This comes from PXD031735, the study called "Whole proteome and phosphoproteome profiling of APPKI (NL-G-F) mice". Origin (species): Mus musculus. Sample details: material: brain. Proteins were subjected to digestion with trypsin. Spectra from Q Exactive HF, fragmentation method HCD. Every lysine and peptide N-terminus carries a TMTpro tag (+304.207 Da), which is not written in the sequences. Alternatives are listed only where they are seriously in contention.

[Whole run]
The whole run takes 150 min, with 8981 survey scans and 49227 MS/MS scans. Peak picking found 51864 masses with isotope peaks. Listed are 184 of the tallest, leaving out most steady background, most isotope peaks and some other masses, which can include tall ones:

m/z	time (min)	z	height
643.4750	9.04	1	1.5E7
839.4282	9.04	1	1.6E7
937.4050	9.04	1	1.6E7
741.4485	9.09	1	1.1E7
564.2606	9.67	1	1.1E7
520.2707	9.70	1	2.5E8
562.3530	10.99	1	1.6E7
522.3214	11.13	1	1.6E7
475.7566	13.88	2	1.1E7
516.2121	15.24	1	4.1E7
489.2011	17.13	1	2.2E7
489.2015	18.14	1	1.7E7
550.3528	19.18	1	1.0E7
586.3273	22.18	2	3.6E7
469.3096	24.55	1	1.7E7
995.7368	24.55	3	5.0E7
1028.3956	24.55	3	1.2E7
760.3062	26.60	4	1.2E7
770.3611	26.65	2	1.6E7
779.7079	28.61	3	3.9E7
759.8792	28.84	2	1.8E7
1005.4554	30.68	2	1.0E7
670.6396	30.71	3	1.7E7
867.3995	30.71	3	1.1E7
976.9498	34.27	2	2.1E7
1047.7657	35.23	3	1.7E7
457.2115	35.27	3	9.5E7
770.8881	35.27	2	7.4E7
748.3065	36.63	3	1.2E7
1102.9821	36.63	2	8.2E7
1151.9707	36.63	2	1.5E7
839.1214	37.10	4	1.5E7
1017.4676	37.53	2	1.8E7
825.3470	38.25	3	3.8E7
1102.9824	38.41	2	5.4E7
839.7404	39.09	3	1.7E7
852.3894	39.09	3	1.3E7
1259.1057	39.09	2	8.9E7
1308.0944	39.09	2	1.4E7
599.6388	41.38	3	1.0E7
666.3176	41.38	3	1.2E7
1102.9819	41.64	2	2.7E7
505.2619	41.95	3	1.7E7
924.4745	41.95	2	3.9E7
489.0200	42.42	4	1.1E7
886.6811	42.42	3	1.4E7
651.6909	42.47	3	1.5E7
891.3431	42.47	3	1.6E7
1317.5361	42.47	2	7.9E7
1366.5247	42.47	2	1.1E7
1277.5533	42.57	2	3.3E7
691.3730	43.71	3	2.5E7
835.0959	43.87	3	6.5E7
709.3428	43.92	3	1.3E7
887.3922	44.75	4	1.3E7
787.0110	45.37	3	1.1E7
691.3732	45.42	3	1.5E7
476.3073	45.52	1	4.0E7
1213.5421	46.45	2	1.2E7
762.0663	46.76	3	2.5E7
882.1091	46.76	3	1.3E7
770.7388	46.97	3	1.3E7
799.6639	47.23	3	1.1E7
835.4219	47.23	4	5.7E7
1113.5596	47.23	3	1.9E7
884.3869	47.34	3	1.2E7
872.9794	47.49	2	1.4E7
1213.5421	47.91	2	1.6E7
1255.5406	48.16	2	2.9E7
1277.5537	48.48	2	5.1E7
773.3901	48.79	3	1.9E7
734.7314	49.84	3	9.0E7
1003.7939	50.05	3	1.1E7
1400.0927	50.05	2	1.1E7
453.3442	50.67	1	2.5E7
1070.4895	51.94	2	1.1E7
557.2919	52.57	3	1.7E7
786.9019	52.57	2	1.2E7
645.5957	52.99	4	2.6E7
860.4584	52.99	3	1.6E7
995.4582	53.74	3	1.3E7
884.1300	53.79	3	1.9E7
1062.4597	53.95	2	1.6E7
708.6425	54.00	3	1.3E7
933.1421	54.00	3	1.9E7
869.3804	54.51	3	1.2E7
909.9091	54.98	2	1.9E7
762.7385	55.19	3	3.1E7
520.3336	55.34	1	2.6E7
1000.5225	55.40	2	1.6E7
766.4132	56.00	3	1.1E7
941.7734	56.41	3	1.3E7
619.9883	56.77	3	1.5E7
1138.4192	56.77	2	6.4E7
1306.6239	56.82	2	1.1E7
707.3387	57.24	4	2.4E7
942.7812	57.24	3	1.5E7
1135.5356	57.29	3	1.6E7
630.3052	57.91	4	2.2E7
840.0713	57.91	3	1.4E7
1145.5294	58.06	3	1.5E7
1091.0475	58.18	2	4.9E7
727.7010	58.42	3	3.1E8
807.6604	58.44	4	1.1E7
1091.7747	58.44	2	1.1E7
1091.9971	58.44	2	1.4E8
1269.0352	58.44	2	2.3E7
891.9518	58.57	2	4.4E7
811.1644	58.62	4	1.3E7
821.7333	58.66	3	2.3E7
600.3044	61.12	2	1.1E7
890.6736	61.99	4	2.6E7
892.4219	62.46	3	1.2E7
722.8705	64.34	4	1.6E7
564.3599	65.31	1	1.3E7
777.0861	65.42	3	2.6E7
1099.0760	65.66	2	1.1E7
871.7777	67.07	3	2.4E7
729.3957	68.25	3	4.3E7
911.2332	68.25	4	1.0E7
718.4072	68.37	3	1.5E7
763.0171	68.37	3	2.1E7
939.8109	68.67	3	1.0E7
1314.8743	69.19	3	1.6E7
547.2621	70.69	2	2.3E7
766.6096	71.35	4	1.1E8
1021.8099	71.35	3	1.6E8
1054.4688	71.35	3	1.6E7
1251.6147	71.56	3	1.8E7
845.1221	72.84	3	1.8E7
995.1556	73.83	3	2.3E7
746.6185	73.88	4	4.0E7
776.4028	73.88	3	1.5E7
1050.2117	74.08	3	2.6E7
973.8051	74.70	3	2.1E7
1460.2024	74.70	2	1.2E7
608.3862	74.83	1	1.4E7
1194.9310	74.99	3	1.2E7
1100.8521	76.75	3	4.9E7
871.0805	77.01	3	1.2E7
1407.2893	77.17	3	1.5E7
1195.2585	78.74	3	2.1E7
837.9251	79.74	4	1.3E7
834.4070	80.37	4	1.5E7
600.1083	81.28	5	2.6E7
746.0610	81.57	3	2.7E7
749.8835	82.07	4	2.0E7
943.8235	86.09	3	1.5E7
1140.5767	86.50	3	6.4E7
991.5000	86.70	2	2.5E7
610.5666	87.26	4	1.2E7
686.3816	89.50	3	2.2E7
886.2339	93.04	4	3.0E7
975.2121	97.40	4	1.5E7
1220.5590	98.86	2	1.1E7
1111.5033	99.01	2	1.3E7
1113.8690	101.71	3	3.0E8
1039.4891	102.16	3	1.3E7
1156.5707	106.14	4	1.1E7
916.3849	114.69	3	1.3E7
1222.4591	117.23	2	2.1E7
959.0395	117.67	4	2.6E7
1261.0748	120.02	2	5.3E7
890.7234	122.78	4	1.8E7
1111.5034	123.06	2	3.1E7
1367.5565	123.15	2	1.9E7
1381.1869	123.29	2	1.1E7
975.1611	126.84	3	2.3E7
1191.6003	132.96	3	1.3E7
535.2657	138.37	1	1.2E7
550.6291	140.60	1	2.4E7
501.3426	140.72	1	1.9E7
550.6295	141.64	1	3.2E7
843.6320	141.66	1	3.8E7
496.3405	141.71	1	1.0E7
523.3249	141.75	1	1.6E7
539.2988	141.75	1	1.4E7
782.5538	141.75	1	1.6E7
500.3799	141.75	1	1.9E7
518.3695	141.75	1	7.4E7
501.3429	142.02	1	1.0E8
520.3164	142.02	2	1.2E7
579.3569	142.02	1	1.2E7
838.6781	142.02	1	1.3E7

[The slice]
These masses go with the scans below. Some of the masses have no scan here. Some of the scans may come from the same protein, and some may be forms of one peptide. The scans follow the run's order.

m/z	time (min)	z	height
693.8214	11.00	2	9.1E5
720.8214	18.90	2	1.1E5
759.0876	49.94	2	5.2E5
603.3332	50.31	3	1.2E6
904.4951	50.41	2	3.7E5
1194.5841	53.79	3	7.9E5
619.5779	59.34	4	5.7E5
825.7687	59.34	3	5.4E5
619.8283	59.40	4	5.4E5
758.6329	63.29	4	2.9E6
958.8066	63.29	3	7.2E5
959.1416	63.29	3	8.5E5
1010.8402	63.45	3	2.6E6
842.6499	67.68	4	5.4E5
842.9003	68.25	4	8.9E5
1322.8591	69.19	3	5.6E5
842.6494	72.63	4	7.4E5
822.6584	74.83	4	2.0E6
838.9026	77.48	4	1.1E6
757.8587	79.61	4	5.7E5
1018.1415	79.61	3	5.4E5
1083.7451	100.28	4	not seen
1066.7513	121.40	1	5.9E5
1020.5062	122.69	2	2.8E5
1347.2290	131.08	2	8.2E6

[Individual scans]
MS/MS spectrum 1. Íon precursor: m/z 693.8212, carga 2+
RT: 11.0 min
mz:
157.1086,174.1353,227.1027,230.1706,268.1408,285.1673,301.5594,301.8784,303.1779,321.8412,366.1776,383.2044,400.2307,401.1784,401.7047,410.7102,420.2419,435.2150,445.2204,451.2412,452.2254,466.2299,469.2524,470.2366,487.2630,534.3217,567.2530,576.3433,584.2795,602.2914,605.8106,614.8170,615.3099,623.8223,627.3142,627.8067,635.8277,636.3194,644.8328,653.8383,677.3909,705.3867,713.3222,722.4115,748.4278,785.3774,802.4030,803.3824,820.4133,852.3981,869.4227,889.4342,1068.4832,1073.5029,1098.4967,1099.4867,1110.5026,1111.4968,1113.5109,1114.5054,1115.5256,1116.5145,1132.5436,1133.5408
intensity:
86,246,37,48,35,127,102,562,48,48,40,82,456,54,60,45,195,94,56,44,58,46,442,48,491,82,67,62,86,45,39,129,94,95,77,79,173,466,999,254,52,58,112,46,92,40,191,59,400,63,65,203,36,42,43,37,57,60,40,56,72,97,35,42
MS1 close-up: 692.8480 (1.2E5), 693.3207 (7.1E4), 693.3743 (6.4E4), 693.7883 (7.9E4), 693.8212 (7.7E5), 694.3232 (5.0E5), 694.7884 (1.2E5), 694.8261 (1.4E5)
Peptide matches:
1) T[Phospho]PVS[Phospho]HPQR isolated at M+1: 0.30
2) anything else: 0.70
Marked peaks: 157.1086 -> y1-H2O, 285.1673 -> y2-H2O, 303.1779 -> y2, 383.2044 -> y3-NH3, 400.2307 -> y3, 705.3867 -> y6-H3PO4

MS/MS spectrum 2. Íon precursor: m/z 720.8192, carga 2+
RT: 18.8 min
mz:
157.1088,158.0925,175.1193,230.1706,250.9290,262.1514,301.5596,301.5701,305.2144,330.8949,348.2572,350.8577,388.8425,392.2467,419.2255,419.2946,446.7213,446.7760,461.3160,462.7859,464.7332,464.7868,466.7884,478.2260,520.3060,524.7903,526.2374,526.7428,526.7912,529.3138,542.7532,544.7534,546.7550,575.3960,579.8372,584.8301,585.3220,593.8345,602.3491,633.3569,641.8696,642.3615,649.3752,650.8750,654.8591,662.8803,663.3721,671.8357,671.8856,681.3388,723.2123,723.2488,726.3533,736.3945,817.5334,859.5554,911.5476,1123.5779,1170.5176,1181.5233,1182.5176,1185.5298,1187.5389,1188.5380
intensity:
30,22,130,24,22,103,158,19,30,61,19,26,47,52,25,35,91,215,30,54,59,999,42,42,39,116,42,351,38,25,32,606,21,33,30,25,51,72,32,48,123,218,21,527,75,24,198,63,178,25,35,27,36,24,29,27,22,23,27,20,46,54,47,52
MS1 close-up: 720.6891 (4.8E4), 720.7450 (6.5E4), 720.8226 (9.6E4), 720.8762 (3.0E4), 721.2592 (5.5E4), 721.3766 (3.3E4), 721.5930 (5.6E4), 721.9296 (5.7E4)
Peptide matches:
1) SQFS[Phospho]ESESR: 0.90
Marked peaks: 157.1088 -> y1-H2O, 158.0925 -> y1-NH3, 175.1193 -> y1, 262.1514 -> y2, 305.2144 -> intact tag, 392.2467 -> b1, 478.2260 -> y4, 520.3060 -> b2, 671.8357 -> p-H3PO4^2+, 736.3945 -> b4-H3PO4

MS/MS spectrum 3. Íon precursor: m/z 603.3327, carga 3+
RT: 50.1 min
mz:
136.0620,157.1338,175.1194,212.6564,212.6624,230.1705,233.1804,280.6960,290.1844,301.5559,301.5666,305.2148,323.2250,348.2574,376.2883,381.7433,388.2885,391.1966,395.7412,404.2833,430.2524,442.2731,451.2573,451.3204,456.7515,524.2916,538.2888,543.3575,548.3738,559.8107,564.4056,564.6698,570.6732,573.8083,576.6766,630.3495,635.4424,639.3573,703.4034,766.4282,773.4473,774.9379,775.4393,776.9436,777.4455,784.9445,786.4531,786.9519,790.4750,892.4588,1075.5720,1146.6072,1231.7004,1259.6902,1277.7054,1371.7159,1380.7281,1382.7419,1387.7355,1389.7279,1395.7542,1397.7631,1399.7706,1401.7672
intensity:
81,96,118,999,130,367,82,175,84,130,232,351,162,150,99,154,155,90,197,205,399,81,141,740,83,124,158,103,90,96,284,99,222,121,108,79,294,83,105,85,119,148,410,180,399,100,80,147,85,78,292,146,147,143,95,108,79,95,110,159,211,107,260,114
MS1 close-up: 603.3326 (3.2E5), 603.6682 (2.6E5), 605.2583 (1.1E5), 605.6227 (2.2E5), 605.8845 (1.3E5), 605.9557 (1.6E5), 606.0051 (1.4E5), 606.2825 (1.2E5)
Peptide matches:
1) VRTES[Phospho]SEALK: 0.95
Marked peaks: 280.6960 -> b2^2+, 305.2148 -> intact tag, 376.2883 -> a1, 395.7412 -> b4^2+, 404.2833 -> b1, 430.2524 -> b5-H3PO4^2+, 451.3204 -> y1, 538.2888 -> b7-H3PO4^2+, 543.3575 -> b2-NH3, 564.4056 -> y2, 570.6732 -> p-H3PO4^3+, 573.8083 -> b8-H3PO4^2+, 630.3495 -> b9-H3PO4^2+, 635.4424 -> y3, 773.4473 -> b4-NH3, 790.4750 -> b4, 1075.5720 -> b7-H3PO4, 1146.6072 -> b8-H3PO4, 1259.6902 -> b9-H3PO4

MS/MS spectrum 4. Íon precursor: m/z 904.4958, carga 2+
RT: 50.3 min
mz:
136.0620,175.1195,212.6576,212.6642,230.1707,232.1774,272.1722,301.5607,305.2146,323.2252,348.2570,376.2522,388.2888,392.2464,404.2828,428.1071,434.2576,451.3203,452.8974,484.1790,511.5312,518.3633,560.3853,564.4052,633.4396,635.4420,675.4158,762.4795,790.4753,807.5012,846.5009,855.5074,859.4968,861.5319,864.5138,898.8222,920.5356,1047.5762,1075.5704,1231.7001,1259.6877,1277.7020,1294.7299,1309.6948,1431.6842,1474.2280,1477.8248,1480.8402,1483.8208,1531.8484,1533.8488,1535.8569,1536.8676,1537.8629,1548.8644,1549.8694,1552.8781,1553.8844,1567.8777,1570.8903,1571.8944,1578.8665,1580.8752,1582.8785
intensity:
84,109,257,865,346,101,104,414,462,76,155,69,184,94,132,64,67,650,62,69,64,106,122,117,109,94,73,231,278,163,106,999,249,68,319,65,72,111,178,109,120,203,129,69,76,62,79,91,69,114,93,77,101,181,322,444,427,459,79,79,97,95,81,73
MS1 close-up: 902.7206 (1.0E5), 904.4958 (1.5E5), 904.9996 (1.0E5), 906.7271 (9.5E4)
The same neutral mass as scan 3, in a different charge state and at about the same time. The peaks in common include that scan's b1, b4, y1, y2 and y3.
Peptide matches:
1) VRTES[Phospho]SEALK: 0.60
2) VRTESS[Phospho]EALK: 0.40
Marked peaks for the leading candidate: 305.2146 -> intact tag, 404.2828 -> b1, 451.3203 -> y1, 560.3853 -> b2, 564.4052 -> y2, 633.4396 -> a3, 635.4420 -> y3, 762.4795 -> a4, 790.4753 -> b4, 855.5074 -> p-H3PO4^2+, 859.4968 -> b5-H3PO4, 920.5356 -> y6-H3PO4, 1075.5704 -> b7-H3PO4, 1259.6877 -> b9-H3PO4

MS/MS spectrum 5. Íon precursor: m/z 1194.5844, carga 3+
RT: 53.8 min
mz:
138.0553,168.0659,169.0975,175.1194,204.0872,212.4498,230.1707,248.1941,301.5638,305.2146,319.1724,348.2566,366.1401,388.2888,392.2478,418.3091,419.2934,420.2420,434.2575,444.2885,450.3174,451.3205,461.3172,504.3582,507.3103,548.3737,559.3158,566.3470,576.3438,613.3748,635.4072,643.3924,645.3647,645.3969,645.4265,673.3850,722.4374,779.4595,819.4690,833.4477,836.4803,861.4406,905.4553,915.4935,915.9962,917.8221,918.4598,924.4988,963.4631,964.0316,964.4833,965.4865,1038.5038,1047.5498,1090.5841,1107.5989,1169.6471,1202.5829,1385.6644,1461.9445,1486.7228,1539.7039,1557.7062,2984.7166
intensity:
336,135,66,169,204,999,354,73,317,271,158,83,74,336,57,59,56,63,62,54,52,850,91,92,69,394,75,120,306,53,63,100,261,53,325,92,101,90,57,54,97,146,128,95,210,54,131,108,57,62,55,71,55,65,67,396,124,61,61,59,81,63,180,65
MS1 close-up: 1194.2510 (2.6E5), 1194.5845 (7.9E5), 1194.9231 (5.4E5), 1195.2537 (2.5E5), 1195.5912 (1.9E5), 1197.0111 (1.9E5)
Peptide matches:
1) RDS[Phospho]SEGPPGSEGDGGGQSKPSSGGGVDK isolated at M+1: 0.60
2) RDSS[Phospho]EGPPGSEGDGGGQSKPSSGGGVDK isolated at M+1: 0.25
3) anything else: 0.15
Marked peaks for the leading candidate: 305.2146 -> intact tag, 451.3205 -> y1, 461.3172 -> b1, 559.3158 -> b2-NH3, 566.3470 -> y2, 576.3438 -> b2, 645.3647 -> b3-H3PO4, 722.4374 -> y4, 779.4595 -> y5, 836.4803 -> y6, 861.4406 -> b5-H3PO4, 918.4598 -> b6-H3PO4, 1107.5989 -> y9, 1385.6644 -> b11-H3PO4, 1557.7062 -> b13-H3PO4

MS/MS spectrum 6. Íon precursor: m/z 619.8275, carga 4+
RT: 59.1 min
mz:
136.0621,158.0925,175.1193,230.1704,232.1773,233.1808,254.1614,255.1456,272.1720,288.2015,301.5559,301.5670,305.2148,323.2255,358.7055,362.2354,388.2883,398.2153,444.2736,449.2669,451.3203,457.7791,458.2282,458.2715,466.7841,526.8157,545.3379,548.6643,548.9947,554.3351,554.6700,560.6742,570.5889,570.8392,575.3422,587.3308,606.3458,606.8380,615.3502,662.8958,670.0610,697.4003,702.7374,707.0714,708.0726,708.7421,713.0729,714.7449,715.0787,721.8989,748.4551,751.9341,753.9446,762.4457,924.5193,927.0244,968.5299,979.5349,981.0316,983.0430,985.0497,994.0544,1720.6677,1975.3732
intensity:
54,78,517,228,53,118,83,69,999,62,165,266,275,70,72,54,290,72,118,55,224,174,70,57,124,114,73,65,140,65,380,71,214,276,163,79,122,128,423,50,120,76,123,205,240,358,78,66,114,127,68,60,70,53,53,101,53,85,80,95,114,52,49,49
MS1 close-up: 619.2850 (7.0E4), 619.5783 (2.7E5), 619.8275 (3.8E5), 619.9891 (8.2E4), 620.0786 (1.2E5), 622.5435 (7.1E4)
Peptide matches:
1) GKEELSAS[Phospho]GKGS[Phospho]PR isolated at M+1: 0.55
2) GKEELS[Phospho]ASGKGS[Phospho]PR isolated at M+1: 0.35
Marked peaks for the leading candidate: 158.0925 -> y1-NH3, 175.1193 -> y1, 254.1614 -> y2-H2O, 255.1456 -> y2-NH3, 272.1720 -> y2, 305.2148 -> intact tag, 362.2354 -> b1, 398.2153 -> y4-H3PO4, 444.2736 -> y6-H3PO4^2+, 526.8157 -> b4^2+

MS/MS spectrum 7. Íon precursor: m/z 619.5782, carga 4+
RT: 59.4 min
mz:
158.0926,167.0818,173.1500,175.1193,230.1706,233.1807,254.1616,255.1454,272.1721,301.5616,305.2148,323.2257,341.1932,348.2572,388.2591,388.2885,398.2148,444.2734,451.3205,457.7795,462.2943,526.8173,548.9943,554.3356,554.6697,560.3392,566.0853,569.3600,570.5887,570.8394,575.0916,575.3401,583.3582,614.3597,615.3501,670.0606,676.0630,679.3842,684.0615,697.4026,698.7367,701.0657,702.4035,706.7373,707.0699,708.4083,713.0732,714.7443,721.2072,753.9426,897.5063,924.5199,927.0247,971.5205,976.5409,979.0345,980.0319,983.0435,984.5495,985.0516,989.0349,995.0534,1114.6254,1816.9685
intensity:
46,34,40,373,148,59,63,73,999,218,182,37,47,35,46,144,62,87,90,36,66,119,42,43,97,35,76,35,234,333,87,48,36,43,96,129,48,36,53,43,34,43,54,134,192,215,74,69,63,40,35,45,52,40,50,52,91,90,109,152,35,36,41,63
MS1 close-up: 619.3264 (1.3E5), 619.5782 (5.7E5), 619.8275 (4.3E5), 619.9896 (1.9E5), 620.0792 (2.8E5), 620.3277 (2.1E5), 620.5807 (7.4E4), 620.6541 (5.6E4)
Peptide matches:
1) GKEELSAS[Phospho]GKGS[Phospho]PR: 0.60
2) GKEELS[Phospho]ASGKGS[Phospho]PR: 0.40
Marked peaks for the leading candidate: 158.0926 -> y1-NH3, 175.1193 -> y1, 254.1616 -> y2-H2O, 255.1454 -> y2-NH3, 272.1721 -> y2, 305.2148 -> intact tag, 341.1932 -> y3-H3PO4, 398.2148 -> y4-H3PO4, 444.2734 -> y6-H3PO4^2+, 462.2943 -> b3^2+, 526.8173 -> b4^2+, 583.3582 -> b5^2+

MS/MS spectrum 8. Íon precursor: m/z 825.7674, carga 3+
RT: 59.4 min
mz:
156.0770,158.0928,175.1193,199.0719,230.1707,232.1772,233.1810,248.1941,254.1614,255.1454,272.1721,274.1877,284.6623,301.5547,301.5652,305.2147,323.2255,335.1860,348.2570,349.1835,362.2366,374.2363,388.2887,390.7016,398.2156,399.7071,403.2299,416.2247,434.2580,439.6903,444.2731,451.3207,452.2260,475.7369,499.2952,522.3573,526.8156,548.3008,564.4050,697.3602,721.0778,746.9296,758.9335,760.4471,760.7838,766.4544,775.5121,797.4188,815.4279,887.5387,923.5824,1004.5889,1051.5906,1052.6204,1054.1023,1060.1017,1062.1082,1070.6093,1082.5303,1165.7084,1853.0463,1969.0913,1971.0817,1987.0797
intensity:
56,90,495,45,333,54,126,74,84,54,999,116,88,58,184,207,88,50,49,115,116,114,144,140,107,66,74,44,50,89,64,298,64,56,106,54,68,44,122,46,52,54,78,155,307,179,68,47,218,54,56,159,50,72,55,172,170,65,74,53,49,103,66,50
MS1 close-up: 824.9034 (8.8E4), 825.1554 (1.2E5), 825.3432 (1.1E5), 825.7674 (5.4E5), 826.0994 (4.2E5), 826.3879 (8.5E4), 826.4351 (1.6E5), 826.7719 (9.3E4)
Peptide matches:
1) GKEELSAS[Phospho]GKGS[Phospho]PR: 0.75
2) GKEELS[Phospho]ASGKGS[Phospho]PR: 0.25
Marked peaks for the leading candidate: 158.0928 -> y1-NH3, 175.1193 -> y1, 254.1614 -> y2-H2O, 255.1454 -> y2-NH3, 272.1721 -> y2, 305.2147 -> intact tag, 362.2366 -> b1, 398.2156 -> y4-H3PO4, 444.2731 -> y6-H3PO4^2+, 526.8156 -> b4^2+, 887.5387 -> y6-H3PO4, 923.5824 -> b3, 1052.6204 -> b4, 1165.7084 -> b5

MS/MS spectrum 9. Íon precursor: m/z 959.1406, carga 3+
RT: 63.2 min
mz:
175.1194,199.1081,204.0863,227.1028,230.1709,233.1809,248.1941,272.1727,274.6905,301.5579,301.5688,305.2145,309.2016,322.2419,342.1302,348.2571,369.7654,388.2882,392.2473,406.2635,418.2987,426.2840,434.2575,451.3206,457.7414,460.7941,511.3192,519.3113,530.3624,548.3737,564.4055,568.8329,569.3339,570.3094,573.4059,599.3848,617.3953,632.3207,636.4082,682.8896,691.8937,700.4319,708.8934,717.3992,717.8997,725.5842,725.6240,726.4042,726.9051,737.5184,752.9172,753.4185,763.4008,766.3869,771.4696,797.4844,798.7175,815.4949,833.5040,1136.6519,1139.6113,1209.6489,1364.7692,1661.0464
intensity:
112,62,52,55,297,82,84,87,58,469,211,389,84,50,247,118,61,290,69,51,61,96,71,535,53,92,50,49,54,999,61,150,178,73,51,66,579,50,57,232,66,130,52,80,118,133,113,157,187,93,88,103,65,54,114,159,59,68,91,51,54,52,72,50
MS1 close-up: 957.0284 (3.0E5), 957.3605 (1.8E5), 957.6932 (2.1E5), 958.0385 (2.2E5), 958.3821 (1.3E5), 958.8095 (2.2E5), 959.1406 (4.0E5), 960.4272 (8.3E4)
Peptide matches:
1) KNS[Phospho]TDLDSAPEDPTS[Phospho]PK isolated at M+1: 0.80
2) KNST[Phospho]DLDSAPEDPTS[Phospho]PK isolated at M+1: 0.10
3) KNS[Phospho]TDLDS[Phospho]APEDPTSPK isolated at M+1: 0.05
Marked peaks for the leading candidate: 274.6905 -> y2^2+, 305.2145 -> intact tag, 309.2016 -> y3-H3PO4^2+, 342.1302 -> internal-PED, 426.2840 -> b2^2+, 451.3206 -> y1, 460.7941 -> b3-H3PO4^2+, 511.3192 -> b4-H3PO4^2+, 530.3624 -> y2-H2O, 548.3737 -> y2, 568.8329 -> b5-H3PO4^2+, 569.3339 -> b5-H3PO4^2+ M+1, 617.3953 -> y3-H3PO4, 682.8896 -> b7-H3PO4^2+, 726.4042 -> b8-H3PO4^2+, 726.9051 -> b8-H3PO4^2+ M+1, 737.5184 -> b1, 766.3869 -> b8-H2O^2+, 815.4949 -> y5-H3PO4, 1136.6519 -> b5-H3PO4, 1364.7692 -> b7-H3PO4

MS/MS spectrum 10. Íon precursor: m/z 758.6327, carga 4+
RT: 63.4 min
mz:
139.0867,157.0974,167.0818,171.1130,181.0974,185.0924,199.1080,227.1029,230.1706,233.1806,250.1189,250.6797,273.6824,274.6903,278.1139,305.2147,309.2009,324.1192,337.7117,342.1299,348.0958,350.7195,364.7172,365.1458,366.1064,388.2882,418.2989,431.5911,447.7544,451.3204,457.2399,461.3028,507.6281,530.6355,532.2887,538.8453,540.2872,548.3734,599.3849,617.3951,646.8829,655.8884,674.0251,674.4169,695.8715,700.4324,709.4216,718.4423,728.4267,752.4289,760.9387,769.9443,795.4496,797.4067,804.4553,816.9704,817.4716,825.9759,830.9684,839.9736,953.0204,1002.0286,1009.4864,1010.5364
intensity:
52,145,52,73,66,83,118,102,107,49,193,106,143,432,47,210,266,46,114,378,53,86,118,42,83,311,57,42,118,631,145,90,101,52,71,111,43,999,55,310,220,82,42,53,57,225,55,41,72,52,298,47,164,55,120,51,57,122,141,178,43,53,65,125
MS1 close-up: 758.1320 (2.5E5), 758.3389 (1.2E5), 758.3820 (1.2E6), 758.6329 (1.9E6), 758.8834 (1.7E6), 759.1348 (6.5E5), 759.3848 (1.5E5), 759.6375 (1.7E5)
Peptide matches:
1) RKNS[Phospho]TDLDSAPEDPTS[Phospho]PK isolated at M+1: 0.70
2) anything else: 0.30
Marked peaks: 171.1130 -> internal-PT-CO, 181.0974 -> internal-PT-H2O, 199.1080 -> internal-PT, 227.1029 -> internal-PE, 274.6903 -> y2^2+, 305.2147 -> intact tag, 309.2009 -> y3-H3PO4^2+, 324.1192 -> internal-PED-H2O, 342.1299 -> internal-PED, 348.0958 -> internal-PTS[Phospho]-H2O, 366.1064 -> internal-PTS[Phospho], 451.3204 -> y1, 457.2399 -> y5^2+, 538.8453 -> b4-H3PO4^2+, 540.2872 -> b8^3+, 548.3734 -> y2, 617.3951 -> y3-H3PO4, 646.8829 -> b6-H3PO4^2+, 695.8715 -> b6^2+, 718.4423 -> y4-H3PO4, 760.9387 -> b8-H3PO4^2+, 804.4553 -> b9-H3PO4^2+, 839.9736 -> b10-H3PO4^2+, 953.0204 -> b12-H3PO4^2+, 1010.5364 -> b13-H3PO4^2+

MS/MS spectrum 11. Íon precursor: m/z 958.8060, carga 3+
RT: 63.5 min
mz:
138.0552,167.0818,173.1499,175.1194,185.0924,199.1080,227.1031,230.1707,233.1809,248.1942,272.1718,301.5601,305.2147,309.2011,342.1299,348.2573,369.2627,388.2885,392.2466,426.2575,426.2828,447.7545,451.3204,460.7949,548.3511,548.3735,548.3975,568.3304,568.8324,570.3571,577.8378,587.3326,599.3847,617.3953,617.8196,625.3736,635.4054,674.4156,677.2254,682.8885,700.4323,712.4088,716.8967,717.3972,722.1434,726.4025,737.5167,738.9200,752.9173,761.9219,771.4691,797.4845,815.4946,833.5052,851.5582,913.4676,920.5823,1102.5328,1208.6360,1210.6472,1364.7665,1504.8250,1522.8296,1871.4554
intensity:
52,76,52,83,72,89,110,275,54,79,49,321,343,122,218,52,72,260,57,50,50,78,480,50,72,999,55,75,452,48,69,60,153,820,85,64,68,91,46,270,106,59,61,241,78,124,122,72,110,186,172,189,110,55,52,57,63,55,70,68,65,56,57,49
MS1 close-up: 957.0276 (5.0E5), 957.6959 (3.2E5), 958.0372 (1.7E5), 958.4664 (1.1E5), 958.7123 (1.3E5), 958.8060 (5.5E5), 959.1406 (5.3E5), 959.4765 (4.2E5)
Peptide matches:
1) KNS[Phospho]TDLDSAPEDPTS[Phospho]PK: 0.85
2) KNS[Phospho]TDLDSAPEDPT[Phospho]SPK: 0.10
Marked peaks for the leading candidate: 199.1080 -> internal-PT, 227.1031 -> internal-PE, 305.2147 -> intact tag, 309.2011 -> y3-H3PO4^2+, 342.1299 -> internal-PED, 369.2627 -> b1^2+, 426.2828 -> b2^2+, 451.3204 -> y1, 460.7949 -> b3-H3PO4^2+, 548.3735 -> y2, 568.8324 -> b5-H3PO4^2+, 617.3953 -> y3-H3PO4, 617.8196 -> b5^2+, 625.3736 -> b6-H3PO4^2+, 682.8885 -> b7-H3PO4^2+, 726.4025 -> b8-H3PO4^2+, 737.5167 -> b1, 761.9219 -> b9-H3PO4^2+, 815.4946 -> y5-H3PO4, 851.5582 -> b2, 913.4676 -> y5, 920.5823 -> b3-H3PO4, 1364.7665 -> b7-H3PO4, 1522.8296 -> b9-H3PO4

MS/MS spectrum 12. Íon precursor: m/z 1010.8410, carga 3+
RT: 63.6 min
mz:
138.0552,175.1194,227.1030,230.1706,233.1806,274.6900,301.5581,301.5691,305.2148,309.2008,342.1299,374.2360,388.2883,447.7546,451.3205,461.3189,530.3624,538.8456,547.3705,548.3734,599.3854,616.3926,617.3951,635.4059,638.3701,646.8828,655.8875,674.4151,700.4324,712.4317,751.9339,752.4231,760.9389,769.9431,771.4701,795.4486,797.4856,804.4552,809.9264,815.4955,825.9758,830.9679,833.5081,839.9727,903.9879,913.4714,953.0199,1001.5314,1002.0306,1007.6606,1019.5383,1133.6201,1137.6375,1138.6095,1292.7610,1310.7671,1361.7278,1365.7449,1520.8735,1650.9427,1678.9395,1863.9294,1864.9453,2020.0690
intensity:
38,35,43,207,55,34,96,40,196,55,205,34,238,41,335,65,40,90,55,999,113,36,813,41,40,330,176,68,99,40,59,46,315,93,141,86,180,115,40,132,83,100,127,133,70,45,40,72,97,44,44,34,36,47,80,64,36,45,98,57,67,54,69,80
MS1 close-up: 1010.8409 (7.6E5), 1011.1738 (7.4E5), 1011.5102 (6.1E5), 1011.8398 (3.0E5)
Relative to scan 11, the neutral mass is about 156.11 Da heavier. The peaks in common include that scan's y1, y2 and y5. Moved by the same mass: that scan's b2 to 1007.6606 (b3 here).
Peptide matches:
1) RKNS[Phospho]TDLDSAPEDPTS[Phospho]PK: 0.70
2) RKNSTDLDS[Phospho]APEDPTS[Phospho]PK: 0.15
3) RKNS[Phospho]TDLDSAPEDPT[Phospho]SPK: 0.05
Marked peaks for the leading candidate: 227.1030 -> internal-PE, 274.6900 -> y2^2+, 305.2148 -> intact tag, 309.2008 -> y3-H3PO4^2+, 342.1299 -> internal-PED, 451.3205 -> y1, 461.3189 -> b1, 530.3624 -> y2-H2O, 538.8456 -> b4-H3PO4^2+, 548.3734 -> y2, 617.3951 -> y3-H3PO4, 646.8828 -> b6-H3PO4^2+, 760.9389 -> b8-H3PO4^2+, 804.4552 -> b9-H3PO4^2+, 809.9264 -> b8^2+, 815.4955 -> y5-H3PO4, 839.9727 -> b10-H3PO4^2+, 913.4714 -> y5, 953.0199 -> b12-H3PO4^2+, 1007.6606 -> b3, 1292.7610 -> b6-H3PO4, 1520.8735 -> b8-H3PO4, 1678.9395 -> b10-H3PO4, 2020.0690 -> b13-H3PO4

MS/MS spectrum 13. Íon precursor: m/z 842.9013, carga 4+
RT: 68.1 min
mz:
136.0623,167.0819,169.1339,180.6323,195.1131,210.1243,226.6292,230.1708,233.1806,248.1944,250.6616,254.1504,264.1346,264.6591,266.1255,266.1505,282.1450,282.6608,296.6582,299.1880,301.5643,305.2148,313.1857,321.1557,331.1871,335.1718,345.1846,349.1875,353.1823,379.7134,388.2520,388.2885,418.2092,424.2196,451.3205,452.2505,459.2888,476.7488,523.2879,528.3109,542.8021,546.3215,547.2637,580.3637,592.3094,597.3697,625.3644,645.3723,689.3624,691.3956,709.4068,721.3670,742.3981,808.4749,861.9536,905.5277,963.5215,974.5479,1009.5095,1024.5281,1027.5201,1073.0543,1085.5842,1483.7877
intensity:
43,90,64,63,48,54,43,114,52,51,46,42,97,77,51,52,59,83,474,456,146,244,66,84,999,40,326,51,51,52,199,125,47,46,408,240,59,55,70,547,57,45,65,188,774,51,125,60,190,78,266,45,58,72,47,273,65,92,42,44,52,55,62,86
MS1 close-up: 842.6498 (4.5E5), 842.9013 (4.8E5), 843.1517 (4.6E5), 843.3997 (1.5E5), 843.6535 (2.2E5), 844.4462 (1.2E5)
Peptide matches:
1) M[Oxidation]AS[Phospho]PPPSGPPSAAHTPFHQS[Phospho]PVEEK isolated at M+1: 0.98
Marked peaks: 264.1346 -> internal-PPS-H2O, 282.1450 -> internal-PPS, 305.2148 -> intact tag, 353.1823 -> internal-PPSA, 424.2196 -> internal-PPSAA, 451.3205 -> y1, 452.2505 -> b1, 459.2888 -> b2-CH4SO, 523.2879 -> b2, 580.3637 -> y2, 592.3094 -> b3-H3PO4, 689.3624 -> b4-H3PO4, 691.3956 -> y3-H2O, 709.4068 -> y3, 742.3981 -> y10-H3PO4^2+, 808.4749 -> y4, 905.5277 -> y5, 974.5479 -> y6-H3PO4, 1024.5281 -> y16-H3PO4^2+, 1027.5201 -> b8-H3PO4, 1073.0543 -> y17-H3PO4^2+, 1483.7877 -> y10-H3PO4

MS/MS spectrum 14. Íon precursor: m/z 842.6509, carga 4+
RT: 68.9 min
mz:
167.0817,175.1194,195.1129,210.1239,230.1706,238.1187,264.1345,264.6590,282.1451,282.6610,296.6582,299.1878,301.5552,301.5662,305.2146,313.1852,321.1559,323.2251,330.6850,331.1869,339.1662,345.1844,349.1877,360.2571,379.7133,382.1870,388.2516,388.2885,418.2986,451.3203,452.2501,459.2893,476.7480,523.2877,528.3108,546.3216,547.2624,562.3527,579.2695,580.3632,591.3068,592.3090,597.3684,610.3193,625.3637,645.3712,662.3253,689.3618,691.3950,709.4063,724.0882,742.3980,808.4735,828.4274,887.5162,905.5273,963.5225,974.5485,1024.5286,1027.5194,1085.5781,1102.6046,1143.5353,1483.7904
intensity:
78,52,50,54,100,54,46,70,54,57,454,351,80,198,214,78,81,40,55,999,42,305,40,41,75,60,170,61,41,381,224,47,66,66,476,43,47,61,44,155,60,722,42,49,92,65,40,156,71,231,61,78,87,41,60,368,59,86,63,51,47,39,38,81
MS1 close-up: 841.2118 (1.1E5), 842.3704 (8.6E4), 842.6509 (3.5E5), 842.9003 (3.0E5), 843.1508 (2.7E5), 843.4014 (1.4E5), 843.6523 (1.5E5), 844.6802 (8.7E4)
Peptide matches:
1) M[Oxidation]AS[Phospho]PPPSGPPSAAHTPFHQS[Phospho]PVEEK: 0.95
Marked peaks: 264.1345 -> internal-PPS-H2O, 282.1451 -> internal-PPS, 305.2146 -> intact tag, 339.1662 -> internal-PPSG, 382.1870 -> internal-PFH, 451.3203 -> y1, 452.2501 -> b1, 459.2893 -> b2-CH4SO, 523.2877 -> b2, 562.3527 -> y2-H2O, 580.3632 -> y2, 592.3090 -> b3-H3PO4, 689.3618 -> b4-H3PO4, 691.3950 -> y3-H2O, 709.4063 -> y3, 742.3980 -> y10-H3PO4^2+, 808.4735 -> y4, 887.5162 -> y5-H2O, 905.5273 -> y5, 974.5485 -> y6-H3PO4, 1024.5286 -> y16-H3PO4^2+, 1027.5194 -> b8-H3PO4, 1102.6046 -> y7-H3PO4, 1483.7904 -> y10-H3PO4

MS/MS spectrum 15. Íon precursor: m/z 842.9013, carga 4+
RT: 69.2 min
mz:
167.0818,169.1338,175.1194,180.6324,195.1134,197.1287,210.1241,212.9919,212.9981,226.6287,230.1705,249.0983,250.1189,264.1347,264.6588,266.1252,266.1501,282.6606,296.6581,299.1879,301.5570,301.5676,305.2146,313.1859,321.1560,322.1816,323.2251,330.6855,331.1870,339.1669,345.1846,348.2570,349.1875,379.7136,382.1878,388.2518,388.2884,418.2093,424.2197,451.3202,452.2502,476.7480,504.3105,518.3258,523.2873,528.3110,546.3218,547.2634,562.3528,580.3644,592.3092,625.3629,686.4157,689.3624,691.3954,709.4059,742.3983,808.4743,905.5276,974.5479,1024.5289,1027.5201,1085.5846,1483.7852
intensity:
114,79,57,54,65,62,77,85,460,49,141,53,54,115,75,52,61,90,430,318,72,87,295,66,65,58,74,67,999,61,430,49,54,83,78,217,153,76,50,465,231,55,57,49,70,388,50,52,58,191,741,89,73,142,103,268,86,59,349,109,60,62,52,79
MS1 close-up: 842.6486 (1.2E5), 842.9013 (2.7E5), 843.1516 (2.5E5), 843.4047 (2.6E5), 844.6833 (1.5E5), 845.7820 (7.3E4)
Peptide matches:
1) M[Oxidation]AS[Phospho]PPPSGPPSAAHTPFHQS[Phospho]PVEEK isolated at M+1: 0.98
Marked peaks: 305.2146 -> intact tag, 339.1669 -> internal-PPSG, 382.1878 -> internal-PFH, 424.2197 -> internal-PPSAA, 451.3202 -> y1, 452.2502 -> b1, 523.2873 -> b2, 562.3528 -> y2-H2O, 580.3644 -> y2, 592.3092 -> b3-H3PO4, 689.3624 -> b4-H3PO4, 691.3954 -> y3-H2O, 709.4059 -> y3, 742.3983 -> y10-H3PO4^2+, 808.4743 -> y4, 905.5276 -> y5, 974.5479 -> y6-H3PO4, 1024.5289 -> y16-H3PO4^2+, 1027.5201 -> b8-H3PO4, 1483.7852 -> y10-H3PO4

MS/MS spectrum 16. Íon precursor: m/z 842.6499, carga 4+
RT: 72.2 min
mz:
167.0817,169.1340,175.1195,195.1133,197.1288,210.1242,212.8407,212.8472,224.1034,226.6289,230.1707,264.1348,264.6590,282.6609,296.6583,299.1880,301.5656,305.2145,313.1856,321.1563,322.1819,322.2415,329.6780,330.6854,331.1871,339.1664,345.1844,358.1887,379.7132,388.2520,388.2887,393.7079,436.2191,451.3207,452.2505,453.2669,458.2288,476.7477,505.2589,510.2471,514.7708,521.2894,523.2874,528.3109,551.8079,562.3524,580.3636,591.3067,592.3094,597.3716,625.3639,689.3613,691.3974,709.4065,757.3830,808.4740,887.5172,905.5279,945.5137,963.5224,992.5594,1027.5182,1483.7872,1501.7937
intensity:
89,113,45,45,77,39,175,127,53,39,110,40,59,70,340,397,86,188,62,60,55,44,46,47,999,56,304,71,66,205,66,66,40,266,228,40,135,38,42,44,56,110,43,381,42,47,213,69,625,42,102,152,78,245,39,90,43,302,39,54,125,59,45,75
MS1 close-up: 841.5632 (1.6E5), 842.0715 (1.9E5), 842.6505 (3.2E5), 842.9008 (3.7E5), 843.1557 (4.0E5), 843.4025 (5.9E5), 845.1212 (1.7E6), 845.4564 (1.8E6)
The same precursor as scan 14, but 3 min later. A modification may sit on another residue here, which would move the fragments between the two sites. Shared peaks include scan 14's b1, b2, y1, y2, y3, y4 and y5.
Peptide matches:
1) M[Oxidation]AS[Phospho]PPPSGPPSAAHT[Phospho]PFHQSPVEEK: 0.75
2) M[Oxidation]AS[Phospho]PPPSGPPS[Phospho]AAHTPFHQSPVEEK: 0.20
Marked peaks for the leading candidate: 305.2145 -> intact tag, 339.1664 -> internal-PPSG, 436.2191 -> internal-PPPSG, 451.3207 -> y1, 452.2505 -> b1, 453.2669 -> y5^2+, 510.2471 -> internal-PFHQ, 523.2874 -> b2, 551.8079 -> y7-H2O^2+, 562.3524 -> y2-H2O, 580.3636 -> y2, 592.3094 -> b3-H3PO4, 689.3613 -> b4-H3PO4, 691.3974 -> y3-H2O, 709.4065 -> y3, 808.4740 -> y4, 887.5172 -> y5-H2O, 905.5279 -> y5, 992.5594 -> y6, 1027.5182 -> b8-H3PO4, 1483.7872 -> y10-H2O, 1501.7937 -> y10

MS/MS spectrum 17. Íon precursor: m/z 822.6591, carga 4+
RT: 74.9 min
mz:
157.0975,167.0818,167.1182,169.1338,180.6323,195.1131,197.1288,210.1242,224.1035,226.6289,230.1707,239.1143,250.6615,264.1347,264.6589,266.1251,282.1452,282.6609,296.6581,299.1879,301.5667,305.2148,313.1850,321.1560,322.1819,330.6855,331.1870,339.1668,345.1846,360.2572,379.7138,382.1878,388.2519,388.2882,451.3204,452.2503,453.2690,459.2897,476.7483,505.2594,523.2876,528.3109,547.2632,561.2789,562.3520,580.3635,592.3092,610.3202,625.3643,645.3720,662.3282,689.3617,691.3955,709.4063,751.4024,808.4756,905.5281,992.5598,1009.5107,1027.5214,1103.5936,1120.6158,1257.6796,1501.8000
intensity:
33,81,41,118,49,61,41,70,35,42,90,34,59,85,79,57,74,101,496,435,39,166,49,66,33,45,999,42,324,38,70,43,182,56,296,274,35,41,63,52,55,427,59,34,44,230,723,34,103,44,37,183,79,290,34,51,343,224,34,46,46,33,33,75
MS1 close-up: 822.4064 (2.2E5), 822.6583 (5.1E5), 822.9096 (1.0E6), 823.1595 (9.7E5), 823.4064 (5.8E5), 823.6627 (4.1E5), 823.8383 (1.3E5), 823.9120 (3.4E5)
Against scan 14, this peptide measures about 79.97 Da lighter. The peaks in common include scan 14's b1, b2, y1, y2, y3, y4 and y5.
Peptide matches:
1) M[Oxidation]AS[Phospho]PPPSGPPSAAHTPFHQSPVEEK: 0.95
Marked peaks: 264.1347 -> internal-PPS-H2O, 282.1452 -> internal-PPS, 305.2148 -> intact tag, 339.1668 -> internal-PPSG, 382.1878 -> internal-PFH, 451.3204 -> y1, 452.2503 -> b1, 453.2690 -> y5^2+, 459.2897 -> b2-CH4SO, 523.2876 -> b2, 561.2789 -> internal-PPSAAH, 562.3520 -> y2-H2O, 580.3635 -> y2, 592.3092 -> b3-H3PO4, 689.3617 -> y16^3+, 691.3955 -> y3-H2O, 709.4063 -> y3, 751.4024 -> y10^2+, 808.4756 -> y4, 905.5281 -> y5, 992.5598 -> y6, 1027.5214 -> b8-H3PO4, 1103.5936 -> y7-NH3, 1120.6158 -> y7, 1257.6796 -> y8, 1501.8000 -> y10

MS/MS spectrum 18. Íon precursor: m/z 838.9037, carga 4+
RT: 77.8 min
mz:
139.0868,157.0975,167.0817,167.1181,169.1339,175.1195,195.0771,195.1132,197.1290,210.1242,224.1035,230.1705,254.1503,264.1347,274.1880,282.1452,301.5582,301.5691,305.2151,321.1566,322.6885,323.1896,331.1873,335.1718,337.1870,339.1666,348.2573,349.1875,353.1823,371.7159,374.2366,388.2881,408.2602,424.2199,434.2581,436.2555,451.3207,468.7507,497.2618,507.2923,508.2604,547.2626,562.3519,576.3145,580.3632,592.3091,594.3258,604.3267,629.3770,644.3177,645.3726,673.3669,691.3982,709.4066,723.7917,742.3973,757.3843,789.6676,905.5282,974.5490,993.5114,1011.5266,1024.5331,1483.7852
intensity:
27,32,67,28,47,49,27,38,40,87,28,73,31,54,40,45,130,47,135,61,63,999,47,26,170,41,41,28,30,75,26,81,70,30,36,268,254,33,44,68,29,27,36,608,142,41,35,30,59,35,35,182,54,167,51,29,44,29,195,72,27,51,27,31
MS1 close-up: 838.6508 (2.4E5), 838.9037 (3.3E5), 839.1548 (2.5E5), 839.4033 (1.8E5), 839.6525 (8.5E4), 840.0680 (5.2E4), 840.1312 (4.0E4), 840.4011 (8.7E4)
Peptide matches:
1) MAS[Phospho]PPPSGPPSAAHTPFHQS[Phospho]PVEEK isolated at M+1: 0.95
Marked peaks: 167.1181 -> internal-PP-CO, 169.1339 -> internal-PV-CO, 195.1132 -> internal-PP, 197.1290 -> internal-PV, 264.1347 -> internal-PPS-H2O, 282.1452 -> internal-PPS, 305.2151 -> intact tag, 339.1666 -> internal-PPSG, 353.1823 -> internal-PPSA, 408.2602 -> a1, 424.2199 -> internal-PPSAA, 436.2555 -> b1, 451.3207 -> y1, 507.2923 -> b2, 562.3519 -> y2-H2O, 576.3145 -> b3-H3PO4, 580.3632 -> y2, 673.3669 -> b4-H3PO4, 691.3982 -> y3-H2O, 709.4066 -> y3, 742.3973 -> y10-H3PO4^2+, 905.5282 -> y5, 974.5490 -> y6-H3PO4, 1011.5266 -> b8-H3PO4, 1024.5331 -> y16-H3PO4^2+, 1483.7852 -> y10-H3PO4

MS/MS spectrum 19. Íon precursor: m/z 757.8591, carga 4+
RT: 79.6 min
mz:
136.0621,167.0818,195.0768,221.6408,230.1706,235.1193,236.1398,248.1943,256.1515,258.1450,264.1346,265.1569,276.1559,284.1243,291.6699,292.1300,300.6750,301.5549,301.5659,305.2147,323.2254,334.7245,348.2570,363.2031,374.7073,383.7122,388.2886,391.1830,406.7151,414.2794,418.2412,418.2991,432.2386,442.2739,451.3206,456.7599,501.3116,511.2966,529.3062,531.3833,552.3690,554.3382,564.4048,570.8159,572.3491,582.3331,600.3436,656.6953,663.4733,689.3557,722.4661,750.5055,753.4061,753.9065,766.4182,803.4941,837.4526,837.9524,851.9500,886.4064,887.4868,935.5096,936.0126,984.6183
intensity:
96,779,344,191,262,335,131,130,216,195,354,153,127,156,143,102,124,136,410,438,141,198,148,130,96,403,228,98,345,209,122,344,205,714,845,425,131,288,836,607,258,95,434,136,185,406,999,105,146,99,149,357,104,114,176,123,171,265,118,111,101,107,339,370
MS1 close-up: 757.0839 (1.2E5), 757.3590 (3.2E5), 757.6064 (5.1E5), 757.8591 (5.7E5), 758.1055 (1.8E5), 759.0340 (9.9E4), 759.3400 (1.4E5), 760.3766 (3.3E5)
Peptide matches: no confident match

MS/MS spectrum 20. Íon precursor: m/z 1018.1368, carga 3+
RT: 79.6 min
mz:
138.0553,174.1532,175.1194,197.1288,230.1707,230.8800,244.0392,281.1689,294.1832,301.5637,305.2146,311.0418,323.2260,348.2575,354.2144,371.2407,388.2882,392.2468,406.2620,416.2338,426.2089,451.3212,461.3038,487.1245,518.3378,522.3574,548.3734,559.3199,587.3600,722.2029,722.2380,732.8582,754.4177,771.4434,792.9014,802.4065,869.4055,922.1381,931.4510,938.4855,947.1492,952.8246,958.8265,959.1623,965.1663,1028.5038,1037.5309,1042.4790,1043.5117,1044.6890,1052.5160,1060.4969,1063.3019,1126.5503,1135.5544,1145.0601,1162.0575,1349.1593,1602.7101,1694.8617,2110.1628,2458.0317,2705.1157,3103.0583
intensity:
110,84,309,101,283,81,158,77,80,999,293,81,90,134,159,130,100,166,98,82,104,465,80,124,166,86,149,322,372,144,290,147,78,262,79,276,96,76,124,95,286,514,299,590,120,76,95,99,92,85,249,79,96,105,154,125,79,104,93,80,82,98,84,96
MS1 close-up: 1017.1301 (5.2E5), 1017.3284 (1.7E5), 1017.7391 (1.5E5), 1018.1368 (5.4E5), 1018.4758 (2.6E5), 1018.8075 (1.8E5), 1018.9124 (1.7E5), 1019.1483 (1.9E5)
Peptide matches:
1) GRS[Phospho]PS[Phospho]PLGVGSETFREEGGESTPVR: 0.90
Marked peaks: 175.1194 -> y1, 294.1832 -> b3-H3PO4^2+, 305.2146 -> intact tag, 354.2144 -> y3-NH3, 371.2407 -> y3, 426.2089 -> b5-H3PO4^2+, 518.3378 -> b2, 559.3199 -> y5, 587.3600 -> b3-H3PO4, 732.8582 -> y13^2+, 802.4065 -> y8, 869.4055 -> y16^2+, 931.4510 -> y9, 1042.4790 -> y10-H2O, 1043.5117 -> y20-H2O^2+, 1052.5160 -> y20^2+, 1060.4969 -> y10, 1135.5544 -> y22-H3PO4^2+

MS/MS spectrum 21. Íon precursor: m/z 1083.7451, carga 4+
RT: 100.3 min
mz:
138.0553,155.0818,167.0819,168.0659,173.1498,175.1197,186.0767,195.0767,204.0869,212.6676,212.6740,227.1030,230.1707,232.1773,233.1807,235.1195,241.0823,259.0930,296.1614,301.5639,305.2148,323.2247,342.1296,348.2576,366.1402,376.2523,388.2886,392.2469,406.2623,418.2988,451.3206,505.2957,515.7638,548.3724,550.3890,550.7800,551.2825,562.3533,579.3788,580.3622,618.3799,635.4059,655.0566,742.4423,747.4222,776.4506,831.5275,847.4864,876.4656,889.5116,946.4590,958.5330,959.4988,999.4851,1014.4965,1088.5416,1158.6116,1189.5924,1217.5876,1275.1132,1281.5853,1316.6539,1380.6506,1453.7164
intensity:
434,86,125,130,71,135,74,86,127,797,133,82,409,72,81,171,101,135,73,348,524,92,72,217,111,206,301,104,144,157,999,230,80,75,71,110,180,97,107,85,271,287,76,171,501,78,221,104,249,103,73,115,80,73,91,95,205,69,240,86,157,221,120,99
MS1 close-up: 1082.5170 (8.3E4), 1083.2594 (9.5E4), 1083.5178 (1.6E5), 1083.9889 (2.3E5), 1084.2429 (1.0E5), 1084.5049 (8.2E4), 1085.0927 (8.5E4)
Peptide matches:
1) AELEEM[Oxidation]EEVHPS[Phospho]DEEEEETKAES[Phospho]FYQK isolated at M+1: 0.65
2) AELEEM[Oxidation]EEVHPSDEEEEET[Phospho]KAES[Phospho]FYQK isolated at M+1: 0.35
Marked peaks for the leading candidate: 305.2148 -> intact tag, 348.2576 -> a1, 376.2523 -> b1, 451.3206 -> y1, 505.2957 -> b2, 562.3533 -> y2-NH3, 579.3788 -> y2, 618.3799 -> b3, 742.4423 -> y3, 747.4222 -> b4, 876.4656 -> b5, 889.5116 -> y4, 958.5330 -> y5-H3PO4, 959.4988 -> b6-CH4SO, 1088.5416 -> b7-CH4SO, 1158.6116 -> y7-H3PO4, 1217.5876 -> b8-CH4SO, 1281.5853 -> b8, 1316.6539 -> b9-CH4SO, 1380.6506 -> b9, 1453.7164 -> b10-CH4SO

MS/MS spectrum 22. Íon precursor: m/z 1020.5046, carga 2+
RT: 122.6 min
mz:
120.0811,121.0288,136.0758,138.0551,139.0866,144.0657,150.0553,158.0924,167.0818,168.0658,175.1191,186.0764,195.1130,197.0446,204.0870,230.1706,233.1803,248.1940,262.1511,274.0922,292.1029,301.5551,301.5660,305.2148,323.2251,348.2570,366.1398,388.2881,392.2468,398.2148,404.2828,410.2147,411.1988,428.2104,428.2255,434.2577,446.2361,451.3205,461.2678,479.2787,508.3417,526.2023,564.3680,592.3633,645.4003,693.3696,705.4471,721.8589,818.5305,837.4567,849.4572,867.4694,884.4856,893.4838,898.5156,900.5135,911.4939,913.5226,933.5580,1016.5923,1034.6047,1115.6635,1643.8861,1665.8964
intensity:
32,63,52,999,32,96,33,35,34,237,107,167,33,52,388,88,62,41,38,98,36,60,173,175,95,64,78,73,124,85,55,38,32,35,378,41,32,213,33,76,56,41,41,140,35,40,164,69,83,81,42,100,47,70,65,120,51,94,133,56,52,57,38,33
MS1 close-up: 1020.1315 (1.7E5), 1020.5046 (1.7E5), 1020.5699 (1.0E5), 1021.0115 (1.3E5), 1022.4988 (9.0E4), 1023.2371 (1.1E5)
Peptide matches:
1) SSLLLDTVT[Phospho]SIPS[Phospho]SR: 0.40
2) SSLLLDTVTS[Phospho]IPS[Phospho]SR: 0.40
3) SSLLLDT[Phospho]VTSIPS[Phospho]SR: 0.10
Marked peaks for the leading candidate: 158.0924 -> y1-NH3, 175.1191 -> y1, 262.1511 -> y2, 305.2148 -> intact tag, 392.2468 -> b1, 428.2255 -> y4-H3PO4, 461.2678 -> b2-H2O, 479.2787 -> b2, 526.2023 -> y4, 564.3680 -> a3, 592.3633 -> b3, 705.4471 -> b4, 818.5305 -> b5, 933.5580 -> b6, 1016.5923 -> b7-H2O, 1034.6047 -> b7, 1115.6635 -> b8-H2O

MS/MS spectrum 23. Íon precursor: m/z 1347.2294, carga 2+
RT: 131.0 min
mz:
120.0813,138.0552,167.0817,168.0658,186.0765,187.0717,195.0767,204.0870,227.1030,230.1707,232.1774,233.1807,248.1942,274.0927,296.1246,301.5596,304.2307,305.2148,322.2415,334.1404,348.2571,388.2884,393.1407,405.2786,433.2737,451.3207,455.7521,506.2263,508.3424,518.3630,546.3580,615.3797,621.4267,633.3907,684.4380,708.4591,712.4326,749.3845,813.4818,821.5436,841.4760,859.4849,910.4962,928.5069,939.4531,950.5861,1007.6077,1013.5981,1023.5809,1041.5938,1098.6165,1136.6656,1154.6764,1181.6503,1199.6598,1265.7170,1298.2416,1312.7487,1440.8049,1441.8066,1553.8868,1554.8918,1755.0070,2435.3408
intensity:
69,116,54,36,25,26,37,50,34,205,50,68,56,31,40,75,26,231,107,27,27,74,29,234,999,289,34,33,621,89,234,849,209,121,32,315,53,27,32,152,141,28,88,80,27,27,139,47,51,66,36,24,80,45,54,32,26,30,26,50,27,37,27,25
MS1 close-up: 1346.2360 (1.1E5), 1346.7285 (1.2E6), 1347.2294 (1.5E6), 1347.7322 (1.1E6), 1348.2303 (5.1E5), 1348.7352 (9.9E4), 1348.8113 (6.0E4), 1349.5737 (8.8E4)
Peptide matches:
1) QLS[Phospho]PESLGTLQFGELSLGK isolated at M+1: 0.70
2) QLSPES[Phospho]LGTLQFGELSLGK isolated at M+1: 0.30
Marked peaks for the leading candidate: 120.0813 -> immonium F, 187.0717 -> internal-GE, 227.1030 -> internal-PE, 305.2148 -> intact tag, 334.1404 -> internal-FGE, 405.2786 -> a1, 433.2737 -> b1, 451.3207 -> y1, 508.3424 -> y2, 518.3630 -> a2, 546.3580 -> b2, 615.3797 -> b3-H3PO4, 621.4267 -> y3, 708.4591 -> y4, 712.4326 -> b4-H3PO4, 821.5436 -> y5, 841.4760 -> b5-H3PO4, 928.5069 -> b6-H3PO4, 939.4531 -> b5, 950.5861 -> y6, 1007.6077 -> y7, 1041.5938 -> b7-H3PO4, 1098.6165 -> b8-H3PO4, 1136.6656 -> y8-H2O, 1154.6764 -> y8, 1199.6598 -> b9-H3PO4, 1265.7170 -> y9-NH3, 1312.7487 -> b10-H3PO4, 1440.8049 -> b11-H3PO4, 1441.8066 -> b11-H3PO4 M+1, 1553.8868 -> y12, 1554.8918 -> y12 M+1

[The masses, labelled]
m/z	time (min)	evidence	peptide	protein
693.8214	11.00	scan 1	T[Phospho]PVS[Phospho]HPQR isolated at M+1 (only a guess)	Kiaa1671, if the peptide is right
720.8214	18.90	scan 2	SQFS[Phospho]ESESR	Kiaa1671
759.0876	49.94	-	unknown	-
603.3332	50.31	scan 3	VRTES[Phospho]SEALK	Map1a
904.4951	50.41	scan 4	VRTES[Phospho]SEALK (site uncertain)	Map1a
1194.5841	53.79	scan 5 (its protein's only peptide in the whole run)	RDS[Phospho]SEGPPGSEGDGGGQSKPSSGGGVDK isolated at M+1 (site uncertain)	Snrk (rests on one peptide)
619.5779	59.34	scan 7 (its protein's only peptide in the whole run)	GKEELSAS[Phospho]GKGS[Phospho]PR (site uncertain)	Aifm3 (rests on one peptide)
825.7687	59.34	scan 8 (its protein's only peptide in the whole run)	GKEELSAS[Phospho]GKGS[Phospho]PR (site uncertain)	Aifm3 (rests on one peptide)
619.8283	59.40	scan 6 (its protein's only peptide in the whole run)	GKEELSAS[Phospho]GKGS[Phospho]PR isolated at M+1 (site uncertain)	Aifm3 (rests on one peptide)
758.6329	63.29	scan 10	RKNS[Phospho]TDLDSAPEDPTS[Phospho]PK isolated at M+1 (uncertain)	Cic, if the peptide is right
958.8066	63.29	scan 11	KNS[Phospho]TDLDSAPEDPTS[Phospho]PK (site uncertain)	Cic
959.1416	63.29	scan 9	KNS[Phospho]TDLDSAPEDPTS[Phospho]PK isolated at M+1 (site uncertain)	Cic
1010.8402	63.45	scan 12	RKNS[Phospho]TDLDSAPEDPTS[Phospho]PK (site uncertain)	Cic
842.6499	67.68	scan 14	M[Oxidation]AS[Phospho]PPPSGPPSAAHTPFHQS[Phospho]PVEEK	Map1a
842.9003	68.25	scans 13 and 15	M[Oxidation]AS[Phospho]PPPSGPPSAAHTPFHQS[Phospho]PVEEK isolated at M+1	Map1a
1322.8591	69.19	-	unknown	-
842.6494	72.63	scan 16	M[Oxidation]AS[Phospho]PPPSGPPSAAHT[Phospho]PFHQSPVEEK (site uncertain)	Map1a
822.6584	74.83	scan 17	M[Oxidation]AS[Phospho]PPPSGPPSAAHTPFHQSPVEEK	Map1a
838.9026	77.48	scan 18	MAS[Phospho]PPPSGPPSAAHTPFHQS[Phospho]PVEEK isolated at M+1	Map1a
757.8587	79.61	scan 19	unknown	-
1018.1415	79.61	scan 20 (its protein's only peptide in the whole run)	GRS[Phospho]PS[Phospho]PLGVGSETFREEGGESTPVR	Mtcl1 (rests on one peptide)
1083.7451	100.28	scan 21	AELEEM[Oxidation]EEVHPS[Phospho]DEEEEETKAES[Phospho]FYQK isolated at M+1 (site uncertain)	Map1a
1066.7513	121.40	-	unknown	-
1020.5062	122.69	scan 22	SSLLLDTVT[Phospho]SIPS[Phospho]SR (site uncertain)	Map1a
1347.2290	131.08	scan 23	QLS[Phospho]PESLGTLQFGELSLGK isolated at M+1 (site uncertain)	Map1a

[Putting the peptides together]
- Scans 3, 4, 13, 14, 15, 16, 17, 18, 21, 22 and 23: 5 peptides of Microtubule-associated protein 1A (Map1a, Q9QYR6). These scans cover residues 380-389, 656-682, 864-878, 989-1013 and 1203-1221 of its 2776 residues.
- Scans 9, 11 and 12: 2 peptides of Protein capicua homolog (Cic, Q924A2). These scans cover residues 2296-2313 of its 2510 residues. Scan 10 may belong here too.